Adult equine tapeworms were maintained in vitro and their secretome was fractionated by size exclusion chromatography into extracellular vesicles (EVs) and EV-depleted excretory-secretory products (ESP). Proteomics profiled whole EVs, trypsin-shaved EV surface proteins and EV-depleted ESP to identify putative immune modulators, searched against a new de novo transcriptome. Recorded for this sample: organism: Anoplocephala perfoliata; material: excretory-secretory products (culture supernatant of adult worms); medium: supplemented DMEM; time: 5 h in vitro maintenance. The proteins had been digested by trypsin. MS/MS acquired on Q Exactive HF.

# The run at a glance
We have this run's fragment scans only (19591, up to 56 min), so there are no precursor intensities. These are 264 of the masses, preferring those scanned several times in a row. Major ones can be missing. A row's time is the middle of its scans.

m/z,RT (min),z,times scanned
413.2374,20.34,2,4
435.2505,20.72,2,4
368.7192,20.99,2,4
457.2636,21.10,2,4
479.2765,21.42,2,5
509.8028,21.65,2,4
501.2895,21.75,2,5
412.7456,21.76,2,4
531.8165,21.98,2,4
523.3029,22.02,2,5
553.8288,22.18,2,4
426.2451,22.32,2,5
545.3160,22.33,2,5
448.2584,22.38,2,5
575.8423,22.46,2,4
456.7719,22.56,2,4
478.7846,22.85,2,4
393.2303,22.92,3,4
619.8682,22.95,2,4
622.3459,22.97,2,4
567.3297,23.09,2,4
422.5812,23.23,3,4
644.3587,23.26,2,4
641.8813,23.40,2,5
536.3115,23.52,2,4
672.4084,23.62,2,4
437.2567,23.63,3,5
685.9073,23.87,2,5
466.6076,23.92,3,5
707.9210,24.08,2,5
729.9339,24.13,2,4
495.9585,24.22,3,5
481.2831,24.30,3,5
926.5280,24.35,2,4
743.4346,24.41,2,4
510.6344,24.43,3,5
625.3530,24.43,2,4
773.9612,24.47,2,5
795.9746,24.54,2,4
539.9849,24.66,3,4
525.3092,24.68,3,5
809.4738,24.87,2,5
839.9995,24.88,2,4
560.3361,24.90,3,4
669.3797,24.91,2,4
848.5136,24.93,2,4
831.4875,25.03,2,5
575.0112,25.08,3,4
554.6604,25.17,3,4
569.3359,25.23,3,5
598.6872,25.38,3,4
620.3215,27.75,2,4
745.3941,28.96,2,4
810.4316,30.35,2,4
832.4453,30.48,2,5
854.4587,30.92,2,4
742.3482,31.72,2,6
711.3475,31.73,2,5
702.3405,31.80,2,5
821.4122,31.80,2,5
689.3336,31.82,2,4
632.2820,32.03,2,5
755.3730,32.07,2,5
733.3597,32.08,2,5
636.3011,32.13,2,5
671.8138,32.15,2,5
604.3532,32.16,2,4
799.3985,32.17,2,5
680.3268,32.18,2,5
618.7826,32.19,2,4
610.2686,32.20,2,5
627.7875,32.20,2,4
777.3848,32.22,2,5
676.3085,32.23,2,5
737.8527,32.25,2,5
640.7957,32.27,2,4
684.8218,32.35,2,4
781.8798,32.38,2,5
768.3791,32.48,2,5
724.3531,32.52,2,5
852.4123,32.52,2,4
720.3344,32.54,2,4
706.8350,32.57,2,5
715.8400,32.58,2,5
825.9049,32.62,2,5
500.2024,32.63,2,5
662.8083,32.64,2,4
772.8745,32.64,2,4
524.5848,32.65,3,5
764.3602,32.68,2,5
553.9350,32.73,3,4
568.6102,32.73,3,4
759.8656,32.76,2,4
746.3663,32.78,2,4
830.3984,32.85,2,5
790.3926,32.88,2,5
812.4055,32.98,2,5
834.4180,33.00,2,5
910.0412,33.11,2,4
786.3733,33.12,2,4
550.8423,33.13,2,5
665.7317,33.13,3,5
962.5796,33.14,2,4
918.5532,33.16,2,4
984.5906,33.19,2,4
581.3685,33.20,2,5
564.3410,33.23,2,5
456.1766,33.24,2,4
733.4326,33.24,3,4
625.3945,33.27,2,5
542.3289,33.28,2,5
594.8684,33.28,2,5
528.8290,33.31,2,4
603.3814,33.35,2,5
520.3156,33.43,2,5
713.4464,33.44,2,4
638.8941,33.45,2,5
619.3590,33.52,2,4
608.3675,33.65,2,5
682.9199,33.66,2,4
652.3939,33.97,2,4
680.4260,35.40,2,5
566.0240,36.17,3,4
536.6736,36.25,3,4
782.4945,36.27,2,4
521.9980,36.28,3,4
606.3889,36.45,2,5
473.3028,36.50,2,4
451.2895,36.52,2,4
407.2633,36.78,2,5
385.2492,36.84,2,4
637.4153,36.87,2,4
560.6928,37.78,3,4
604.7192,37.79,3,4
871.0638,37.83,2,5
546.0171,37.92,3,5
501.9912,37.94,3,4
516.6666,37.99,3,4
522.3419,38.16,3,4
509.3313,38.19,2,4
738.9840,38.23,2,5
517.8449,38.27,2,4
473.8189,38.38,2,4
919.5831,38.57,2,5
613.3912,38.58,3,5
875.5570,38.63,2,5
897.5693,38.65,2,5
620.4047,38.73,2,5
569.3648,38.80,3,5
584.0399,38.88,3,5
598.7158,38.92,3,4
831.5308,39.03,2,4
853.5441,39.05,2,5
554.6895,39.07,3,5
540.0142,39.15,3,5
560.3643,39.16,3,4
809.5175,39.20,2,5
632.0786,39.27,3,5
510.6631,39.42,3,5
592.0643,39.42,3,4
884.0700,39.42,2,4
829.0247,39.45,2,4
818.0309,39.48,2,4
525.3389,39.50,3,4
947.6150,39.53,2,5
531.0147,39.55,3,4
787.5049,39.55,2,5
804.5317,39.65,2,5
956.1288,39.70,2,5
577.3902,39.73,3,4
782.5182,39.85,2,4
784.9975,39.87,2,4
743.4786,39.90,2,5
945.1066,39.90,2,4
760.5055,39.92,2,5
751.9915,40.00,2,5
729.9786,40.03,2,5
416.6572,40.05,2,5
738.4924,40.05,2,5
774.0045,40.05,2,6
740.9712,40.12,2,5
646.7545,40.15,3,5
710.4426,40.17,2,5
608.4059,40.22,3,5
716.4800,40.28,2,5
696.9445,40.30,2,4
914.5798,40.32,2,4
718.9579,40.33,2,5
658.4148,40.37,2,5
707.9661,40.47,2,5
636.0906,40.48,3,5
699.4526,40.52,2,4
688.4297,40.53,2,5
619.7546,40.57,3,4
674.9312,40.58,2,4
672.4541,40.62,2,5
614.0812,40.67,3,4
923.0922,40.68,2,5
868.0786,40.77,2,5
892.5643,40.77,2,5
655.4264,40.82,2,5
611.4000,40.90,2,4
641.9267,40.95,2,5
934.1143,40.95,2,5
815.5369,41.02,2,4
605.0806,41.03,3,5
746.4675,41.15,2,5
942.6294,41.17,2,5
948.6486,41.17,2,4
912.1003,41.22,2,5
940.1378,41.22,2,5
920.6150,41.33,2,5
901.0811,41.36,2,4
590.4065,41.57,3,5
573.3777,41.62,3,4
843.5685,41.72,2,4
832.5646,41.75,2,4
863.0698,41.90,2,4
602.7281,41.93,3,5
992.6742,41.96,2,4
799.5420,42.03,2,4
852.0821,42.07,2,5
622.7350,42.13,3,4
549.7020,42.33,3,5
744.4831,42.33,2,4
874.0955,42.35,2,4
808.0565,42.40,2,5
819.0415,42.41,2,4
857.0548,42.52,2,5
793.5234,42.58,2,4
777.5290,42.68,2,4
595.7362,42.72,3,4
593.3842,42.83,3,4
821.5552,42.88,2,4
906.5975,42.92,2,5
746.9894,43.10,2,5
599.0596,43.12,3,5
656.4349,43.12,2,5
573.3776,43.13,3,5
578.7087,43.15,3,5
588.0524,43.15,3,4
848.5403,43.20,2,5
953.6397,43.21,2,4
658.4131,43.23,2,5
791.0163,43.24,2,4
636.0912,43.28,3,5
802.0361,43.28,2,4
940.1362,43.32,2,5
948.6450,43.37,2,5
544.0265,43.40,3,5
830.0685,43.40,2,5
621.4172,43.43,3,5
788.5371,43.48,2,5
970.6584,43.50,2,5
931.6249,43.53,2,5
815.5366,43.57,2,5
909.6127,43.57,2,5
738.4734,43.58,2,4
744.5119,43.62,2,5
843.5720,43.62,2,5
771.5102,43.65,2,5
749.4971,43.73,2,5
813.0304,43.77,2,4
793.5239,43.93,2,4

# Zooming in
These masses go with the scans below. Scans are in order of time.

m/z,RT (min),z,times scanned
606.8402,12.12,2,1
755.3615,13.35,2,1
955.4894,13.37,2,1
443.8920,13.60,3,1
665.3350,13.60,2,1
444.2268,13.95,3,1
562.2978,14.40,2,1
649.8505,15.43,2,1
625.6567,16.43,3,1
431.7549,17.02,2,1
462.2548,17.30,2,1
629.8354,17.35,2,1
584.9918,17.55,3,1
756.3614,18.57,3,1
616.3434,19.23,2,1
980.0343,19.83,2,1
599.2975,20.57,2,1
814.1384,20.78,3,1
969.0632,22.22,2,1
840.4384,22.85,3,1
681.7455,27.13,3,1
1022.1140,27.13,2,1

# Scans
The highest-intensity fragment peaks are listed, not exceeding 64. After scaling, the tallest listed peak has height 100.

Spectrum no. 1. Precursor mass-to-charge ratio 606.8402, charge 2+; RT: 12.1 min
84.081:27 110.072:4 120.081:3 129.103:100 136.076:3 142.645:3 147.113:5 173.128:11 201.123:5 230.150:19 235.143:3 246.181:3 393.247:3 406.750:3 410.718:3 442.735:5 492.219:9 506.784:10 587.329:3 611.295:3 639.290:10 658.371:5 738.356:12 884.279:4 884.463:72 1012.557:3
Fragment matches: 147.113 -> y1, 246.181 -> y2, 393.247 -> y3, 587.329 -> y5, 658.371 -> y6, 884.463 -> y8, 442.735 -> y8++, 1012.557 -> y9, 506.784 -> y9++, 201.123 -> b2, 410.718 -> b8++, 129.103 -> y1-H2O, 173.128 -> a2, 230.150 -> int. TK, 492.219 -> int. PEAGH, 639.290 -> int. PEAGHF, 84.081 -> imm. K-NH3, 110.072 -> imm. H, 120.081 -> imm. F
Putative peptide: VTKPEAGHFVK - very likely

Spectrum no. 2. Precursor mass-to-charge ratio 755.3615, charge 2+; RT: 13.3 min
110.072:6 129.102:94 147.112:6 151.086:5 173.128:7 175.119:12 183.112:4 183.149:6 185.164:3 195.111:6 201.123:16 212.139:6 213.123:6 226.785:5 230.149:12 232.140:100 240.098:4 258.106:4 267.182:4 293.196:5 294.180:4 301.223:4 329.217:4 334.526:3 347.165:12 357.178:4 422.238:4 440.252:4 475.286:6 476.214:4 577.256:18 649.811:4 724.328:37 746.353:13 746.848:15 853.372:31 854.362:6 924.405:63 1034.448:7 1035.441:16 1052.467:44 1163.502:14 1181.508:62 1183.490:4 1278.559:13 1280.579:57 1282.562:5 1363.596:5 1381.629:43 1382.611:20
Fragment matches: 175.119 -> y1, 232.140 -> y2, 347.165 -> y3, 476.214 -> y4, 577.256 -> y5, 724.328 -> y6, 853.372 -> y7, 924.405 -> y8, 1052.467 -> y9, 1181.508 -> y10, 1280.579 -> y11, 1381.629 -> y12, 230.149 -> b2, 329.217 -> b3, 1034.448 -> y9-H2O, 1035.441 -> y9-NH3, 1163.502 -> y10-H2O, 1363.596 -> y12-H2O, 212.139 -> b2-H2O, 213.123 -> b2-NH3, 440.252 -> b4-H2O, 301.223 -> a3, 746.353 -> prec-H2O++, 746.848 -> prec-NH3++, 173.128 -> int. TV-CO, 183.112 -> int. TV-H2O, 201.123 -> int. TV, 357.178 -> int. VEQ
Putative peptide: KTVEQAEFTEDGR - near certain

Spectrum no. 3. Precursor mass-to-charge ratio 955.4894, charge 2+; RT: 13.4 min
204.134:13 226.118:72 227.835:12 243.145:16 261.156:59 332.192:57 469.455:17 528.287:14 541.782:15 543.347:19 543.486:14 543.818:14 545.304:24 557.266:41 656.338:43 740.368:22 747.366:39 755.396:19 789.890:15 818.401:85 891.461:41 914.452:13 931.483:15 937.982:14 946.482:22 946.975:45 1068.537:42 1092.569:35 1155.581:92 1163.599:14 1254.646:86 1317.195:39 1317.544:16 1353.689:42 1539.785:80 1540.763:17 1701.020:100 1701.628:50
Fragment matches: 204.134 -> y2, 261.156 -> y3, 332.192 -> y4, 545.304 -> y6, 747.366 -> y8, 818.401 -> y9, 931.483 -> y10, 1068.537 -> y11, 1155.581 -> y12, 1254.646 -> y13, 1353.689 -> y14, 1539.785 -> y16, 891.461 -> y18++, 557.266 -> b6, 656.338 -> b7, 755.396 -> b8, 1092.569 -> b11, 1163.599 -> b12, 740.368 -> b15++, 789.890 -> b16++, 243.145 -> y3-H2O, 528.287 -> y6-NH3, 914.452 -> y10-NH3, 946.482 -> prec-H2O++, 946.975 -> prec-NH3++
Putative peptide: GANKGEVVSHIASDNVAGGK - near certain

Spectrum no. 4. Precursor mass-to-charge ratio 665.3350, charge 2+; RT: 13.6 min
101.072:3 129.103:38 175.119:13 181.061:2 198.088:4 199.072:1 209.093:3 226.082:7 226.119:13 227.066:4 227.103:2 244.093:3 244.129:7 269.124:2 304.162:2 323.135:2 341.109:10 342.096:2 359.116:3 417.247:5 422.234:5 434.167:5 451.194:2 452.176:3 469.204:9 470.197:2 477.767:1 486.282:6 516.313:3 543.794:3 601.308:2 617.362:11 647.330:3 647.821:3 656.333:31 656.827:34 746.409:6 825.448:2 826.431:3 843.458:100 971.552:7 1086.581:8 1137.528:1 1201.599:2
Fragment matches: 175.119 -> y1, 304.162 -> y2, 417.247 -> y3, 516.313 -> y4, 617.362 -> y5, 746.409 -> y6, 843.458 -> y7, 422.234 -> y7++, 971.552 -> y8, 486.282 -> y8++, 1086.581 -> y9, 543.794 -> y9++, 1201.599 -> y10, 601.308 -> y10++, 244.093 -> b2, 359.116 -> b3, 825.448 -> y7-H2O, 826.431 -> y7-NH3, 477.767 -> y8-NH3++, 226.082 -> b2-H2O, 227.066 -> b2-NH3, 341.109 -> b3-H2O, 342.096 -> b3-NH3, 469.204 -> b4-H2O, 101.072 -> a1, 656.333 -> prec-H2O++, 656.827 -> prec-NH3++, 209.093 -> int. PE-H2O, 227.103 -> int. PE, 244.129 -> int. DK
Putative peptide: QDDKPETVLER - near certain

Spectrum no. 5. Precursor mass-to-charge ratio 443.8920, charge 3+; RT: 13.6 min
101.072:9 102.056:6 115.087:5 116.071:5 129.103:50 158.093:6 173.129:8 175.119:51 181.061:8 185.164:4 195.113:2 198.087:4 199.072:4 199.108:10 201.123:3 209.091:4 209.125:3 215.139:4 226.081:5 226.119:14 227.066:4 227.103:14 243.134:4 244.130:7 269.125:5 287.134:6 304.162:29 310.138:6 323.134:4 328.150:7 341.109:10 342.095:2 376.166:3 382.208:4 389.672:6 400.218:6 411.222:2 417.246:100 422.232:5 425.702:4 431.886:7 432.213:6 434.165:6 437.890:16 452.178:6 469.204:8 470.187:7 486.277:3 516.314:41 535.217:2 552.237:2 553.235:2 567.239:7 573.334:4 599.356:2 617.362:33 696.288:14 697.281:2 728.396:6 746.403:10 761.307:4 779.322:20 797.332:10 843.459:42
Same neutral mass as scan 4, at another charge and at about the same time. Recurring here: scan 4's y2, y3, y4, y5, y6, y7, y7++ and y8++.
Fragment matches: 175.119 -> y1, 304.162 -> y2, 417.246 -> y3, 209.125 -> y3++, 516.314 -> y4, 617.362 -> y5, 746.403 -> y6, 843.459 -> y7, 422.232 -> y7++, 486.277 -> y8++, 158.093 -> y1-NH3, 287.134 -> y2-NH3, 400.218 -> y3-NH3, 599.356 -> y5-H2O, 728.396 -> y6-H2O, 226.081 -> b2-H2O, 227.066 -> b2-NH3, 341.109 -> b3-H2O, 342.095 -> b3-NH3, 469.204 -> b4-H2O, 470.187 -> b4-NH3, 567.239 -> b5-NH3, 696.288 -> b6-NH3, 797.332 -> b7-NH3, 101.072 -> a1, 437.890 -> prec-H2O+++, 173.129 -> int. TV-CO, 199.108 -> int. PE-CO, 201.123 -> int. TV, 209.091 -> int. PE-H2O, 215.139 -> int. LE-CO, 227.103 -> int. PE, 243.134 -> int. LE, 244.130 -> int. DK, 310.138 -> int. PET-H2O, 328.150 -> int. PET, 102.056 -> imm. E
Putative peptide: QDDKPETVLER - near certain

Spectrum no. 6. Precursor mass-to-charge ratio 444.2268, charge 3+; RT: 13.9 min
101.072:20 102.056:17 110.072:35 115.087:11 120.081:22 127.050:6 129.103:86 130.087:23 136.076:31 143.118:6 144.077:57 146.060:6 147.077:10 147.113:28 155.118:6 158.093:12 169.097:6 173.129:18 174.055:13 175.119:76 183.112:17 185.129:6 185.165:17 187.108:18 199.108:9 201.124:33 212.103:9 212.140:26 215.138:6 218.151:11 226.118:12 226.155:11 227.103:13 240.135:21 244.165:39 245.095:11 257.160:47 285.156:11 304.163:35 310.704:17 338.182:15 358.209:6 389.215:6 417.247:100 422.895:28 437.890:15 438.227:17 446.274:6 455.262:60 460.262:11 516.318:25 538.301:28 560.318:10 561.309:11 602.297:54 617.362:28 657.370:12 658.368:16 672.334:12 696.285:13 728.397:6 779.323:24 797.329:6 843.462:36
Fragment matches: 175.119 -> y1, 304.163 -> y2, 417.247 -> y3, 516.318 -> y4, 617.362 -> y5, 843.462 -> y7, 158.093 -> y1-NH3, 728.397 -> y6-H2O, 696.285 -> b6-NH3, 797.329 -> b7-NH3, 101.072 -> a1, 437.890 -> prec-H2O+++, 102.056 -> imm. E, 438.227 -> prec-H2O+++ isotope
Putative peptide: QDDKPETVLER at M+1 - near certain

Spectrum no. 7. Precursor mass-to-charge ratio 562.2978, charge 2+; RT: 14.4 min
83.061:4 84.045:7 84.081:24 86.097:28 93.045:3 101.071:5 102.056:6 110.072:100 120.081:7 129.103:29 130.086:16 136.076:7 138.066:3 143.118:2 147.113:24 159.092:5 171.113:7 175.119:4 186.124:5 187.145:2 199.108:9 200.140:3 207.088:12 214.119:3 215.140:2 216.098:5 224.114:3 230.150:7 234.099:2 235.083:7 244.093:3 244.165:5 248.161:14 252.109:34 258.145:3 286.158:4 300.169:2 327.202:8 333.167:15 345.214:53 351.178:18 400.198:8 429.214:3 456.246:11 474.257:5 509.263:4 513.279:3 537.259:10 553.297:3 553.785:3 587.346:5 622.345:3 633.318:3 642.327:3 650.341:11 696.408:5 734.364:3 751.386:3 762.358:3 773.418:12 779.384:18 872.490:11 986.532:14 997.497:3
Fragment matches: 147.113 -> y1, 248.161 -> y2, 345.214 -> y3, 474.257 -> y4, 587.346 -> y5, 773.418 -> y6, 872.490 -> y7, 986.532 -> y8, 252.109 -> b2, 351.178 -> b3, 537.259 -> b4, 650.341 -> b5, 779.384 -> b6, 129.103 -> y1-H2O, 130.086 -> y1-NH3, 230.150 -> y2-H2O, 327.202 -> y3-H2O, 456.246 -> y4-H2O, 234.099 -> b2-H2O, 235.083 -> b2-NH3, 333.167 -> b3-H2O, 633.318 -> b5-NH3, 762.358 -> b6-NH3, 224.114 -> a2, 509.263 -> a4, 622.345 -> a5, 751.386 -> a6, 553.297 -> prec-H2O++, 553.785 -> prec-NH3++, 171.113 -> int. PT-CO, 186.124 -> int. NV-CO, 199.108 -> int. PT, 214.119 -> int. NV, 286.158 -> int. VW, 300.169 -> int. WL, 400.198 -> int. NVW, 429.214 -> int. WLE, 513.279 -> int. NVWL, 84.045 -> imm. E-H2O, 84.081 -> imm. K-NH3, 86.097 -> imm. L/I, 102.056 -> imm. E, 110.072 -> imm. H, 159.092 -> imm. W
Putative peptide: HNVWLEPTK - near certain

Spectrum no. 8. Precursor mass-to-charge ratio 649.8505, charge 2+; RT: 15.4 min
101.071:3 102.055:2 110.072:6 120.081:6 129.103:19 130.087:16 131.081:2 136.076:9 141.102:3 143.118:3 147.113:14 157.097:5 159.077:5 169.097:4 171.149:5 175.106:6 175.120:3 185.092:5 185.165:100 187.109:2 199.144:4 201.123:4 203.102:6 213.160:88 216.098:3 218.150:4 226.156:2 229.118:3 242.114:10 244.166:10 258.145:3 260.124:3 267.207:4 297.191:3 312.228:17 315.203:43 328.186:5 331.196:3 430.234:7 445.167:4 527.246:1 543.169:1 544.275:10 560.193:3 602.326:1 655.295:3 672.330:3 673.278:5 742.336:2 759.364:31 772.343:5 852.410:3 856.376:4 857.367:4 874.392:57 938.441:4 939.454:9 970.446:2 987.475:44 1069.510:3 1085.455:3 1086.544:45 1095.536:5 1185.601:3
Fragment matches: 147.113 -> y1, 218.150 -> y2, 315.203 -> y3, 430.234 -> y4, 544.275 -> y5, 672.330 -> y6, 759.364 -> y7, 874.392 -> y8, 987.475 -> y9, 1086.544 -> y10, 1185.601 -> y11, 213.160 -> b2, 312.228 -> b3, 129.103 -> y1-H2O, 130.087 -> y1-NH3, 201.123 -> y2-NH3, 297.191 -> y3-H2O, 527.246 -> y5-NH3, 742.336 -> y7-NH3, 856.376 -> y8-H2O, 857.367 -> y8-NH3, 970.446 -> y9-NH3, 1069.510 -> y10-NH3, 185.165 -> a2, 141.102 -> int. PA-CO, 169.097 -> int. PA, 171.149 -> int. VV-CO, 199.144 -> int. VV, 216.098 -> int. SQ, 229.118 -> int. LD, 328.186 -> int. VLD, 445.167 -> int. DSQN, 101.071 -> imm. Q
Putative peptide: LVVLDSQNDPAK - near certain

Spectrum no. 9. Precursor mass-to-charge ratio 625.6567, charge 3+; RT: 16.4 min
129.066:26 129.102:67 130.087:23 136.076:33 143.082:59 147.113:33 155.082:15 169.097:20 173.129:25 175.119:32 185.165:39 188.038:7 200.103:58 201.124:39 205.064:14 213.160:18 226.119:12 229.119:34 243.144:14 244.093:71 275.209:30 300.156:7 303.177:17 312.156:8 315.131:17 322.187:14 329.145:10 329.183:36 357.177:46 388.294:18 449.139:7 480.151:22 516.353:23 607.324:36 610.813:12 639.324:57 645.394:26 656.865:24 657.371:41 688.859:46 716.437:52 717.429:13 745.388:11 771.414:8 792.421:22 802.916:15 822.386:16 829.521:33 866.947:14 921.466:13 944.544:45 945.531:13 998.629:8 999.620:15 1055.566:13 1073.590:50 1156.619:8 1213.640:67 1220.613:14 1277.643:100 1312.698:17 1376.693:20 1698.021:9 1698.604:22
Fragment matches: 147.113 -> y1, 275.209 -> y2, 388.294 -> y3, 516.353 -> y4, 645.394 -> y5, 716.437 -> y6, 829.521 -> y7, 944.544 -> y8, 1073.590 -> y9, 1220.613 -> y10, 610.813 -> y10++, 1277.643 -> y11, 639.324 -> y11++, 688.859 -> y12++, 802.916 -> y14++, 866.947 -> y16++, 143.082 -> b2, 200.103 -> b3, 129.102 -> y1-H2O, 130.087 -> y1-NH3, 1055.566 -> y9-H2O, 1156.619 -> y10-CH4SO, 1213.640 -> y11-CH4SO, 607.324 -> y11-CH4SO++, 656.865 -> y12-CH4SO++, 129.066 -> int. AG, 185.165 -> int. LV-CO, 201.124 -> int. DL-CO, 205.064 -> int. GM(ox), 213.160 -> int. LV, 229.119 -> int. DL, 244.093 -> int. GAD, 300.156 -> int. ADL, 315.131 -> int. AGAD, 329.145 -> int. AEQ, 357.177 -> int. GADL
Putative peptide: AAGADLVGM(ox)EDLAEQIKK - near certain

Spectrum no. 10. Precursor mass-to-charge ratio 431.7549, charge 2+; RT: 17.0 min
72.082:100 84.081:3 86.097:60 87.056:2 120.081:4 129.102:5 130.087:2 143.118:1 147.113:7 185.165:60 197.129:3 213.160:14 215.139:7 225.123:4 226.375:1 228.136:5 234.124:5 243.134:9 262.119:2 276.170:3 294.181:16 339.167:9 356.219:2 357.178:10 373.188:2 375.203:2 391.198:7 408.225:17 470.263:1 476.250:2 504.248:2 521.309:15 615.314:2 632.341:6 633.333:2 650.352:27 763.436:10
Fragment matches: 147.113 -> y1, 294.181 -> y2, 408.225 -> y3, 521.309 -> y4, 650.352 -> y5, 763.436 -> y6, 213.160 -> b2, 129.102 -> y1-H2O, 130.087 -> y1-NH3, 276.170 -> y2-H2O, 391.198 -> y3-NH3, 632.341 -> y5-H2O, 185.165 -> a2, 215.139 -> int. LE-CO, 225.123 -> int. LE-H2O, 228.136 -> int. IN, 234.124 -> int. NF-CO, 243.134 -> int. LE, 262.119 -> int. NF, 339.167 -> int. EIN-H2O, 356.219 -> int. LEI, 357.178 -> int. EIN, 375.203 -> int. INF, 470.263 -> int. LEIN, 504.248 -> int. EINF, 72.082 -> imm. V, 84.081 -> imm. K-NH3, 86.097 -> imm. L/I, 87.056 -> imm. N, 120.081 -> imm. F
Putative peptide: VLEINFK - near certain

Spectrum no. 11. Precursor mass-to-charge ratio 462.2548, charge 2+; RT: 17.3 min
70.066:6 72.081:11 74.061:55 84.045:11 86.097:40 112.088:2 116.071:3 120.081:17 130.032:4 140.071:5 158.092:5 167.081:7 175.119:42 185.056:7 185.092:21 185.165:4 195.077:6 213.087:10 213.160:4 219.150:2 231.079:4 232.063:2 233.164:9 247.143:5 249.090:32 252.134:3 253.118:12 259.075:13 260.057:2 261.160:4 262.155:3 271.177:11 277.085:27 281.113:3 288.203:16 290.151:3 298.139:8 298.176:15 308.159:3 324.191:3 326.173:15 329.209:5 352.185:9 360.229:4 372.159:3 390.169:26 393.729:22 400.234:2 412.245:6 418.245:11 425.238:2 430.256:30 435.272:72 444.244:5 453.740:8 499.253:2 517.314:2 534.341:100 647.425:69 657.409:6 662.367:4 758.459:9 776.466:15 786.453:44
Fragment matches: 175.119 -> y1, 288.203 -> y2, 435.272 -> y3, 534.341 -> y4, 647.425 -> y5, 776.466 -> y6, 277.085 -> b2, 390.169 -> b3, 158.092 -> y1-NH3, 271.177 -> y2-NH3, 418.245 -> y3-NH3, 517.314 -> y4-NH3, 758.459 -> y6-H2O, 213.087 -> b2-CH4SO, 259.075 -> b2-H2O, 326.173 -> b3-CH4SO, 372.159 -> b3-H2O, 425.238 -> b4-CH4SO, 249.090 -> a2, 430.256 -> prec-CH4SO++, 453.740 -> prec-NH3++, 185.165 -> int. LV-CO, 213.160 -> int. LV, 219.150 -> int. VF-CO, 233.164 -> int. FI-CO, 247.143 -> int. VF, 261.160 -> int. FI, 360.229 -> int. LVF, 72.081 -> imm. V, 84.045 -> imm. E-H2O, 86.097 -> imm. L/I, 112.088 -> imm. R-NH3, 120.081 -> imm. F
Putative peptide: M(ox)ELVFIR - near certain

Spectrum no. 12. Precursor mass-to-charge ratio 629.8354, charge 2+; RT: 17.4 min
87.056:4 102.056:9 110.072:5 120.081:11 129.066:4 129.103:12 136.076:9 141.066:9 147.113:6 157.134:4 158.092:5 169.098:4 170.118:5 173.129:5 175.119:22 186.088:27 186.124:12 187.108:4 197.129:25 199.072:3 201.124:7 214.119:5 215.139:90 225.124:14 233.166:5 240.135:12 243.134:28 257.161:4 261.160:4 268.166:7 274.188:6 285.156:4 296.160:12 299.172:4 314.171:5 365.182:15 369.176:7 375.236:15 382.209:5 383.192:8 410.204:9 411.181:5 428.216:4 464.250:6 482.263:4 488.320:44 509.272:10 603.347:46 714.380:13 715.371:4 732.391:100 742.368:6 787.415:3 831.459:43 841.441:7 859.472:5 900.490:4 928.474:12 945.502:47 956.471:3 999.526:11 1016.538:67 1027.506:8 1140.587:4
Fragment matches: 175.119 -> y1, 274.188 -> y2, 375.236 -> y3, 488.320 -> y4, 603.347 -> y5, 732.391 -> y6, 831.459 -> y7, 945.502 -> y8, 1016.538 -> y9, 243.134 -> b2, 314.171 -> b3, 428.216 -> b4, 158.092 -> y1-NH3, 257.161 -> y2-NH3, 714.380 -> y6-H2O, 928.474 -> y8-NH3, 464.250 -> y8-H2O++, 225.124 -> b2-H2O, 296.160 -> b3-H2O, 410.204 -> b4-H2O, 509.272 -> b5-H2O, 102.056 -> a1, 215.139 -> a2, 173.129 -> int. TV-CO, 186.088 -> int. AN, 186.124 -> int. NV-CO, 201.124 -> int. TV, 214.119 -> int. NV, 285.156 -> int. ANV, 299.172 -> int. LAN, 87.056 -> imm. N
Putative peptide: ELANVEDLTVR - near certain

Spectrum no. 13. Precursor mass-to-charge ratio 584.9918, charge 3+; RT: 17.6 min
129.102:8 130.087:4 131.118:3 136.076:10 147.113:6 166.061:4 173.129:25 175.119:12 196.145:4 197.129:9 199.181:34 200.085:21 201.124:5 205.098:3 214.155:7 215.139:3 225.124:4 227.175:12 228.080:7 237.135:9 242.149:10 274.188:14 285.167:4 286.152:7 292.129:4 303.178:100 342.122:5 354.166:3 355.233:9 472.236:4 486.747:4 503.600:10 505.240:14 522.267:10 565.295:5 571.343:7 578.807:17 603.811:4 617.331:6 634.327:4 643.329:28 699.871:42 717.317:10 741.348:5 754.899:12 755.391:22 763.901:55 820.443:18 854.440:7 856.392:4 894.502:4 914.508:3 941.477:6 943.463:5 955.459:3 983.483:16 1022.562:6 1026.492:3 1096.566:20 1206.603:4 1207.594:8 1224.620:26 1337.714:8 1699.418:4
Fragment matches: 175.119 -> y1, 303.178 -> y2, 505.240 -> y4, 717.317 -> y6, 486.747 -> y8++, 522.267 -> y9++, 578.807 -> y10++, 643.329 -> y11++, 699.871 -> y12++, 763.901 -> y13++, 820.443 -> y14++, 227.175 -> b2, 355.233 -> b3, 285.167 -> y2-H2O, 286.152 -> y2-NH3, 856.392 -> y7-NH3, 955.459 -> y8-NH3, 1026.492 -> y9-NH3, 634.327 -> y11-H2O++, 754.899 -> y13-H2O++, 755.391 -> y13-NH3++, 199.181 -> a2, 214.155 -> int. LQ-CO, 242.149 -> int. LQ
Putative peptide: ILQIELAVRPDSDQR - near certain

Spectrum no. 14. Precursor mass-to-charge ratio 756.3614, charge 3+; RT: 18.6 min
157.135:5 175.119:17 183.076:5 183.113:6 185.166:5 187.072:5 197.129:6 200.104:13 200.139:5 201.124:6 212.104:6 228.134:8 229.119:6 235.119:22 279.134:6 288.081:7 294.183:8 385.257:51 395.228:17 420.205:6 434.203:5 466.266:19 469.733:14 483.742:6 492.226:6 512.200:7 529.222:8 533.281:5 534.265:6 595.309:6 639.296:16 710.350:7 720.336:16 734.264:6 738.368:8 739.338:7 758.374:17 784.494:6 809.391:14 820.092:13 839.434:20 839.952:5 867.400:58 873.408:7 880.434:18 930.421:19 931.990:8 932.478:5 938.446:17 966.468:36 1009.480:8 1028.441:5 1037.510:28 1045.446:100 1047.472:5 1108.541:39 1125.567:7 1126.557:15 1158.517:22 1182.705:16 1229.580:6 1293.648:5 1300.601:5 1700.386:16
Fragment matches: 294.183 -> y2, 395.228 -> y3, 466.266 -> y4, 595.309 -> y5, 758.374 -> y6, 873.408 -> y7, 930.421 -> y8, 1045.446 -> y9, 1158.517 -> y10, 1229.580 -> y11, 1300.601 -> y12, 229.119 -> b2, 534.265 -> b5, 720.336 -> b7, 867.400 -> b8, 434.203 -> b8++, 966.468 -> b9, 483.742 -> b9++, 1037.510 -> b10, 1108.541 -> b11, 201.124 -> a2, 187.072 -> int. GE, 235.119 -> int. PH, 288.081 -> int. N(deam)GD
Putative peptide: VEPHAGEFVAAIN(deam)GDYEATFK at M+1 - very likely

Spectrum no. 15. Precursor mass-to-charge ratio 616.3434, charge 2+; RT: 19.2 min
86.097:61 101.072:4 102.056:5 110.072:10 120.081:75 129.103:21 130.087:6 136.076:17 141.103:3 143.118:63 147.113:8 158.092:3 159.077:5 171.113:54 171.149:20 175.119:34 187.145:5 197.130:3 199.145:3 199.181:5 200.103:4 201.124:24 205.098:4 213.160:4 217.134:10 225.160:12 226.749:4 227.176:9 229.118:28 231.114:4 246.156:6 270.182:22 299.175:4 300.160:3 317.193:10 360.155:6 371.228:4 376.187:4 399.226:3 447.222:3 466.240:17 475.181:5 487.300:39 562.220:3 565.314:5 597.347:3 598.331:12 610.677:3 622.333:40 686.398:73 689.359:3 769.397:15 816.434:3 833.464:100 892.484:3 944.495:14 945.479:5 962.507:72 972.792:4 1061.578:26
Fragment matches: 175.119 -> y1, 246.156 -> y2, 317.193 -> y3, 487.300 -> y5, 686.398 -> y7, 833.464 -> y8, 962.507 -> y9, 1061.578 -> y10, 171.113 -> b2, 270.182 -> b3, 399.226 -> b4, 158.092 -> y1-NH3, 598.331 -> y6-NH3, 816.434 -> y8-NH3, 944.495 -> y9-H2O, 945.479 -> y9-NH3, 143.118 -> a2, 371.228 -> a4, 200.103 -> int. AQ, 201.124 -> int. VE-CO, 213.160 -> int. IV, 229.118 -> int. VE, 376.187 -> int. VEF, 447.222 -> int. VEFA, 86.097 -> imm. L/I, 101.072 -> imm. Q, 102.056 -> imm. E, 120.081 -> imm. F
Putative peptide: GIVEFAQGLAAR - near certain

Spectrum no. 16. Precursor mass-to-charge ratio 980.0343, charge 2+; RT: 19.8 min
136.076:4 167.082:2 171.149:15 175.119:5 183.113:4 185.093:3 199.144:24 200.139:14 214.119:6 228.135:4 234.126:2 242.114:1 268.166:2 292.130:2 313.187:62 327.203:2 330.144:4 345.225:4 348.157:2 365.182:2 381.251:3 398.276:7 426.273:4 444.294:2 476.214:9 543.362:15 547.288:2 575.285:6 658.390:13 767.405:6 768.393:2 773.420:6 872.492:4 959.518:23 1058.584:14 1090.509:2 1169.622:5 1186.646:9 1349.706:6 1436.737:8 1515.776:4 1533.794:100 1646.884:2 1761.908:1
Fragment matches: 175.119 -> y1, 345.225 -> y3, 444.294 -> y4, 543.362 -> y5, 658.390 -> y6, 872.492 -> y8, 959.518 -> y9, 1058.584 -> y10, 1349.706 -> y12, 1436.737 -> y13, 1533.794 -> y14, 767.405 -> y14++, 1646.884 -> y15, 199.144 -> b2, 313.187 -> b3, 426.273 -> b4, 773.420 -> b7, 1186.646 -> b11, 1515.776 -> b14, 1169.622 -> b11-NH3, 171.149 -> a2, 398.276 -> a4, 167.082 -> int. PS-H2O, 185.093 -> int. PS, 200.139 -> int. NI-CO, 214.119 -> int. VN, 228.135 -> int. NI, 292.130 -> int. YQ, 327.203 -> int. VNI, 330.144 -> int. PSY-H2O, 348.157 -> int. PSY, 476.214 -> int. PSYQ, 575.285 -> int. PSYQV, 136.076 -> imm. Y
Putative peptide: VVNIPSYQVSVDDVVAVR - near certain

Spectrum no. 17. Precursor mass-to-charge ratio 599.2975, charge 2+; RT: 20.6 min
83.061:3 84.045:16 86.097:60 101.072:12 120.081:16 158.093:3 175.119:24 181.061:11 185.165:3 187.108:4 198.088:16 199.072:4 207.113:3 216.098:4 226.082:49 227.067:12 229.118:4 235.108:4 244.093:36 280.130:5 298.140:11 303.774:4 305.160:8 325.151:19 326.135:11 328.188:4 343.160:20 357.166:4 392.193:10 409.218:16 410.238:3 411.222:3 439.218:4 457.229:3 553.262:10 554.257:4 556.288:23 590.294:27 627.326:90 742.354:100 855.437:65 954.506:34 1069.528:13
Fragment matches: 175.119 -> y1, 409.218 -> y3, 556.288 -> y4, 627.326 -> y5, 742.354 -> y6, 855.437 -> y7, 954.506 -> y8, 1069.528 -> y9, 244.093 -> b2, 343.160 -> b3, 158.093 -> y1-NH3, 305.160 -> y2-NH3, 392.193 -> y3-NH3, 226.082 -> b2-H2O, 227.067 -> b2-NH3, 325.151 -> b3-H2O, 326.135 -> b3-NH3, 439.218 -> b4-NH3, 553.262 -> b5-H2O, 101.072 -> a1, 216.098 -> a2, 590.294 -> prec-H2O++, 207.113 -> int. FS-CO, 229.118 -> int. LD, 235.108 -> int. FS, 328.188 -> int. DVL, 84.045 -> imm. Q-NH3, 86.097 -> imm. L/I, 120.081 -> imm. F
Putative peptide: QDVLDAFSFR - near certain

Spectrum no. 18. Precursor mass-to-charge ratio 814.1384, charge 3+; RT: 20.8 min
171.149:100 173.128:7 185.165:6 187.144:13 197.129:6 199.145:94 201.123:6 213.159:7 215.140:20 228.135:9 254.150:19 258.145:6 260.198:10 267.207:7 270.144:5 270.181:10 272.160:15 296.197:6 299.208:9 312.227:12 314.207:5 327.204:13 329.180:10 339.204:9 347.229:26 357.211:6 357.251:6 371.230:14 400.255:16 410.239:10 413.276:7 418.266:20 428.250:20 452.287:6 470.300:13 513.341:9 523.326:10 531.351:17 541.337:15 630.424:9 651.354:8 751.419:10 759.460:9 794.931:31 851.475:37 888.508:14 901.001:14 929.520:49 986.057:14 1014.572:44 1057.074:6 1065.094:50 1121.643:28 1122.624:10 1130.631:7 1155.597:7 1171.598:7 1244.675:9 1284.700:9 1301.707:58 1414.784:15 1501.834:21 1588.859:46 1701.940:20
Fragment matches: 260.198 -> y2, 347.229 -> y3, 418.266 -> y4, 531.351 -> y5, 630.424 -> y6, 759.460 -> y7, 888.508 -> y8, 1130.631 -> y10, 1244.675 -> y11, 1301.707 -> y12, 651.354 -> y12++, 1414.784 -> y13, 1501.834 -> y14, 751.419 -> y14++, 1588.859 -> y15, 794.931 -> y15++, 1701.940 -> y16, 851.475 -> y16++, 901.001 -> y17++, 929.520 -> y18++, 986.057 -> y19++, 1014.572 -> y20++, 1065.094 -> y21++, 1121.643 -> y22++, 199.145 -> b2, 312.227 -> b3, 413.276 -> b4, 470.300 -> b5, 400.255 -> y4-H2O, 201.123 -> y4-NH3++, 513.341 -> y5-H2O, 371.230 -> y7-H2O++, 1284.700 -> y12-NH3, 452.287 -> b5-H2O, 171.149 -> a2, 185.165 -> int. VI-CO, 187.144 -> int. IT-CO, 197.129 -> int. IT-H2O, 213.159 -> int. VI, 215.140 -> int. IT, 228.135 -> int. GLG, 254.150 -> int. ITG-H2O, 258.145 -> int. KE, 270.181 -> int. LGV, 272.160 -> int. ITG, 296.197 -> int. VIT-H2O, 314.207 -> int. VIT, 327.204 -> int. GLGV, 329.180 -> int. TGLG, 357.211 -> int. GVIS
Putative peptide: VVITGLGVISSIGNNKEEVLASLK - near certain

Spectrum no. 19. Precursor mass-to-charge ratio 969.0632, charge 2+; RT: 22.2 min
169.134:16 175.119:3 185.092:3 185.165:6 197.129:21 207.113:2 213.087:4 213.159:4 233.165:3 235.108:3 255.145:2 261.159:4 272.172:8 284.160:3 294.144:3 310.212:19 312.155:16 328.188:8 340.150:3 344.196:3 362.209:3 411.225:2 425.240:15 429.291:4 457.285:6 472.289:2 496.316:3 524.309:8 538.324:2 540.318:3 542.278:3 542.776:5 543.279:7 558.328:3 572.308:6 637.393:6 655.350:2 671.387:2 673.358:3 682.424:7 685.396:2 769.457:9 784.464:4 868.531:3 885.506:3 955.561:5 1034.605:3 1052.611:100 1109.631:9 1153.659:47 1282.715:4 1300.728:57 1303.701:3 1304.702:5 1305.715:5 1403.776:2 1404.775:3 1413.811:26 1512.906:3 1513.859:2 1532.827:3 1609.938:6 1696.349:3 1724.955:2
Fragment matches: 175.119 -> y1, 272.172 -> y2, 671.387 -> b6, 784.464 -> b7, 255.145 -> y2-NH3, 1404.775 -> b12-NH3
Putative peptide: KM(ox)AVKPLRPRMPSRPR at M+1 - long shot

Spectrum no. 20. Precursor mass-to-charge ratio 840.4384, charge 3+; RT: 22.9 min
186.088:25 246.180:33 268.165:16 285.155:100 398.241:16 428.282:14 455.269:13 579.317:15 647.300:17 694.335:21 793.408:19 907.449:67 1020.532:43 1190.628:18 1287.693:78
Fragment matches: 246.180 -> y2, 579.317 -> y5, 694.335 -> y6, 793.408 -> y7, 907.449 -> y8, 1020.532 -> y9, 1190.628 -> y11, 1287.693 -> y12, 186.088 -> b2, 285.155 -> b3, 398.241 -> b4, 455.269 -> b5, 268.165 -> int. PGL
Putative peptide: NAVLGITDM(ox)ITSPGLINVDFADVK - near certain

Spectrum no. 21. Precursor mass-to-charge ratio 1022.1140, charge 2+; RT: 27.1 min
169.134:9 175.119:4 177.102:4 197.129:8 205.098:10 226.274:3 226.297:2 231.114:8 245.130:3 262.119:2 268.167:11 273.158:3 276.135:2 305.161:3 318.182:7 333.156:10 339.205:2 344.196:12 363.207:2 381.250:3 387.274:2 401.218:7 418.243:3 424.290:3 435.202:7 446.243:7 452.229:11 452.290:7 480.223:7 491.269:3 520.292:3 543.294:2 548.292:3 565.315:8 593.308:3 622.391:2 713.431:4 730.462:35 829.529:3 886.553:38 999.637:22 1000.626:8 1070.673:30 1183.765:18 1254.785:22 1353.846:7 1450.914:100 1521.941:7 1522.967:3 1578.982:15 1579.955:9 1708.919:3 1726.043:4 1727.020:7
Fragment matches: 175.119 -> y1, 387.274 -> y3, 730.462 -> y6, 829.529 -> y7, 886.553 -> y8, 999.637 -> y9, 1070.673 -> y10, 1183.765 -> y11, 1254.785 -> y12, 1450.914 -> y14, 1521.941 -> y15, 1578.982 -> y16, 1726.043 -> y17, 205.098 -> b2, 318.182 -> b3, 593.308 -> b6, 713.431 -> y6-NH3, 177.102 -> a2, 565.315 -> a6, 169.134 -> int. PV-CO, 197.129 -> int. PV, 245.130 -> int. PF, 268.167 -> int. APV, 276.135 -> int. FGA, 339.205 -> int. APVA, 344.196 -> int. VPF, 381.250 -> int. PVAL, 401.218 -> int. GVPF, 452.290 -> int. PVALA
Putative peptide: GFIFGAPVALALGVPFVLVR - near certain

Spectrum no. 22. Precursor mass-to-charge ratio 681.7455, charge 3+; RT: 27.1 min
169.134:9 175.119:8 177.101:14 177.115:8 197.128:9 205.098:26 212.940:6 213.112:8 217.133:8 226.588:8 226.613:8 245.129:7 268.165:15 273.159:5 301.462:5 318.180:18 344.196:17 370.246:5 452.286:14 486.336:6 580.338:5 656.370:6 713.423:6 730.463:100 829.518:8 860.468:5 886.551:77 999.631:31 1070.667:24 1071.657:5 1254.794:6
Same neutral mass as scan 21, in a different charge state and at about the same time. Shared peaks include scan 21's b3, y1, y6, y7, y8, y9, y10 and y12.
Fragment matches: 175.119 -> y1, 486.336 -> y4, 730.463 -> y6, 829.518 -> y7, 886.551 -> y8, 999.631 -> y9, 1070.667 -> y10, 1254.794 -> y12, 205.098 -> b2, 318.180 -> b3, 860.468 -> b9, 370.246 -> y3-NH3, 713.423 -> y6-NH3, 177.101 -> a2, 169.134 -> int. PV-CO, 197.128 -> int. PV, 217.133 -> int. PF-CO, 245.129 -> int. PF, 268.165 -> int. APV, 344.196 -> int. VPF, 452.286 -> int. PVALA
Putative peptide: GFIFGAPVALALGVPFVLVR - near certain

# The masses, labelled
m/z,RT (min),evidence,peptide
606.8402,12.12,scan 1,VTKPEAGHFVK
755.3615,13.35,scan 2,KTVEQAEFTEDGR
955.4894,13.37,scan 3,GANKGEVVSHIASDNVAGGK
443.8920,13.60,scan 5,QDDKPETVLER
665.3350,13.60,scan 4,QDDKPETVLER
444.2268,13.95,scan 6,QDDKPETVLER at M+1
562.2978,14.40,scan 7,HNVWLEPTK
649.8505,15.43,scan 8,LVVLDSQNDPAK
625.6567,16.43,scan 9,AAGADLVGM(ox)EDLAEQIKK
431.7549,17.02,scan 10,VLEINFK
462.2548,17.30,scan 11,M(ox)ELVFIR
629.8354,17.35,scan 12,ELANVEDLTVR
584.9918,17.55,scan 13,ILQIELAVRPDSDQR
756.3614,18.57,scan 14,VEPHAGEFVAAIN(deam)GDYEATFK at M+1
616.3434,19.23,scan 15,GIVEFAQGLAAR
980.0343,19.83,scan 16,VVNIPSYQVSVDDVVAVR
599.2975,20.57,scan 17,QDVLDAFSFR
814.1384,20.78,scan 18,VVITGLGVISSIGNNKEEVLASLK
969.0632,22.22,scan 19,KM(ox)AVKPLRPRMPSRPR at M+1 (only a guess)
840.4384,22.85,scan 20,NAVLGITDM(ox)ITSPGLINVDFADVK
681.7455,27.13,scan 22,GFIFGAPVALALGVPFVLVR
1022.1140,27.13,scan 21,GFIFGAPVALALGVPFVLVR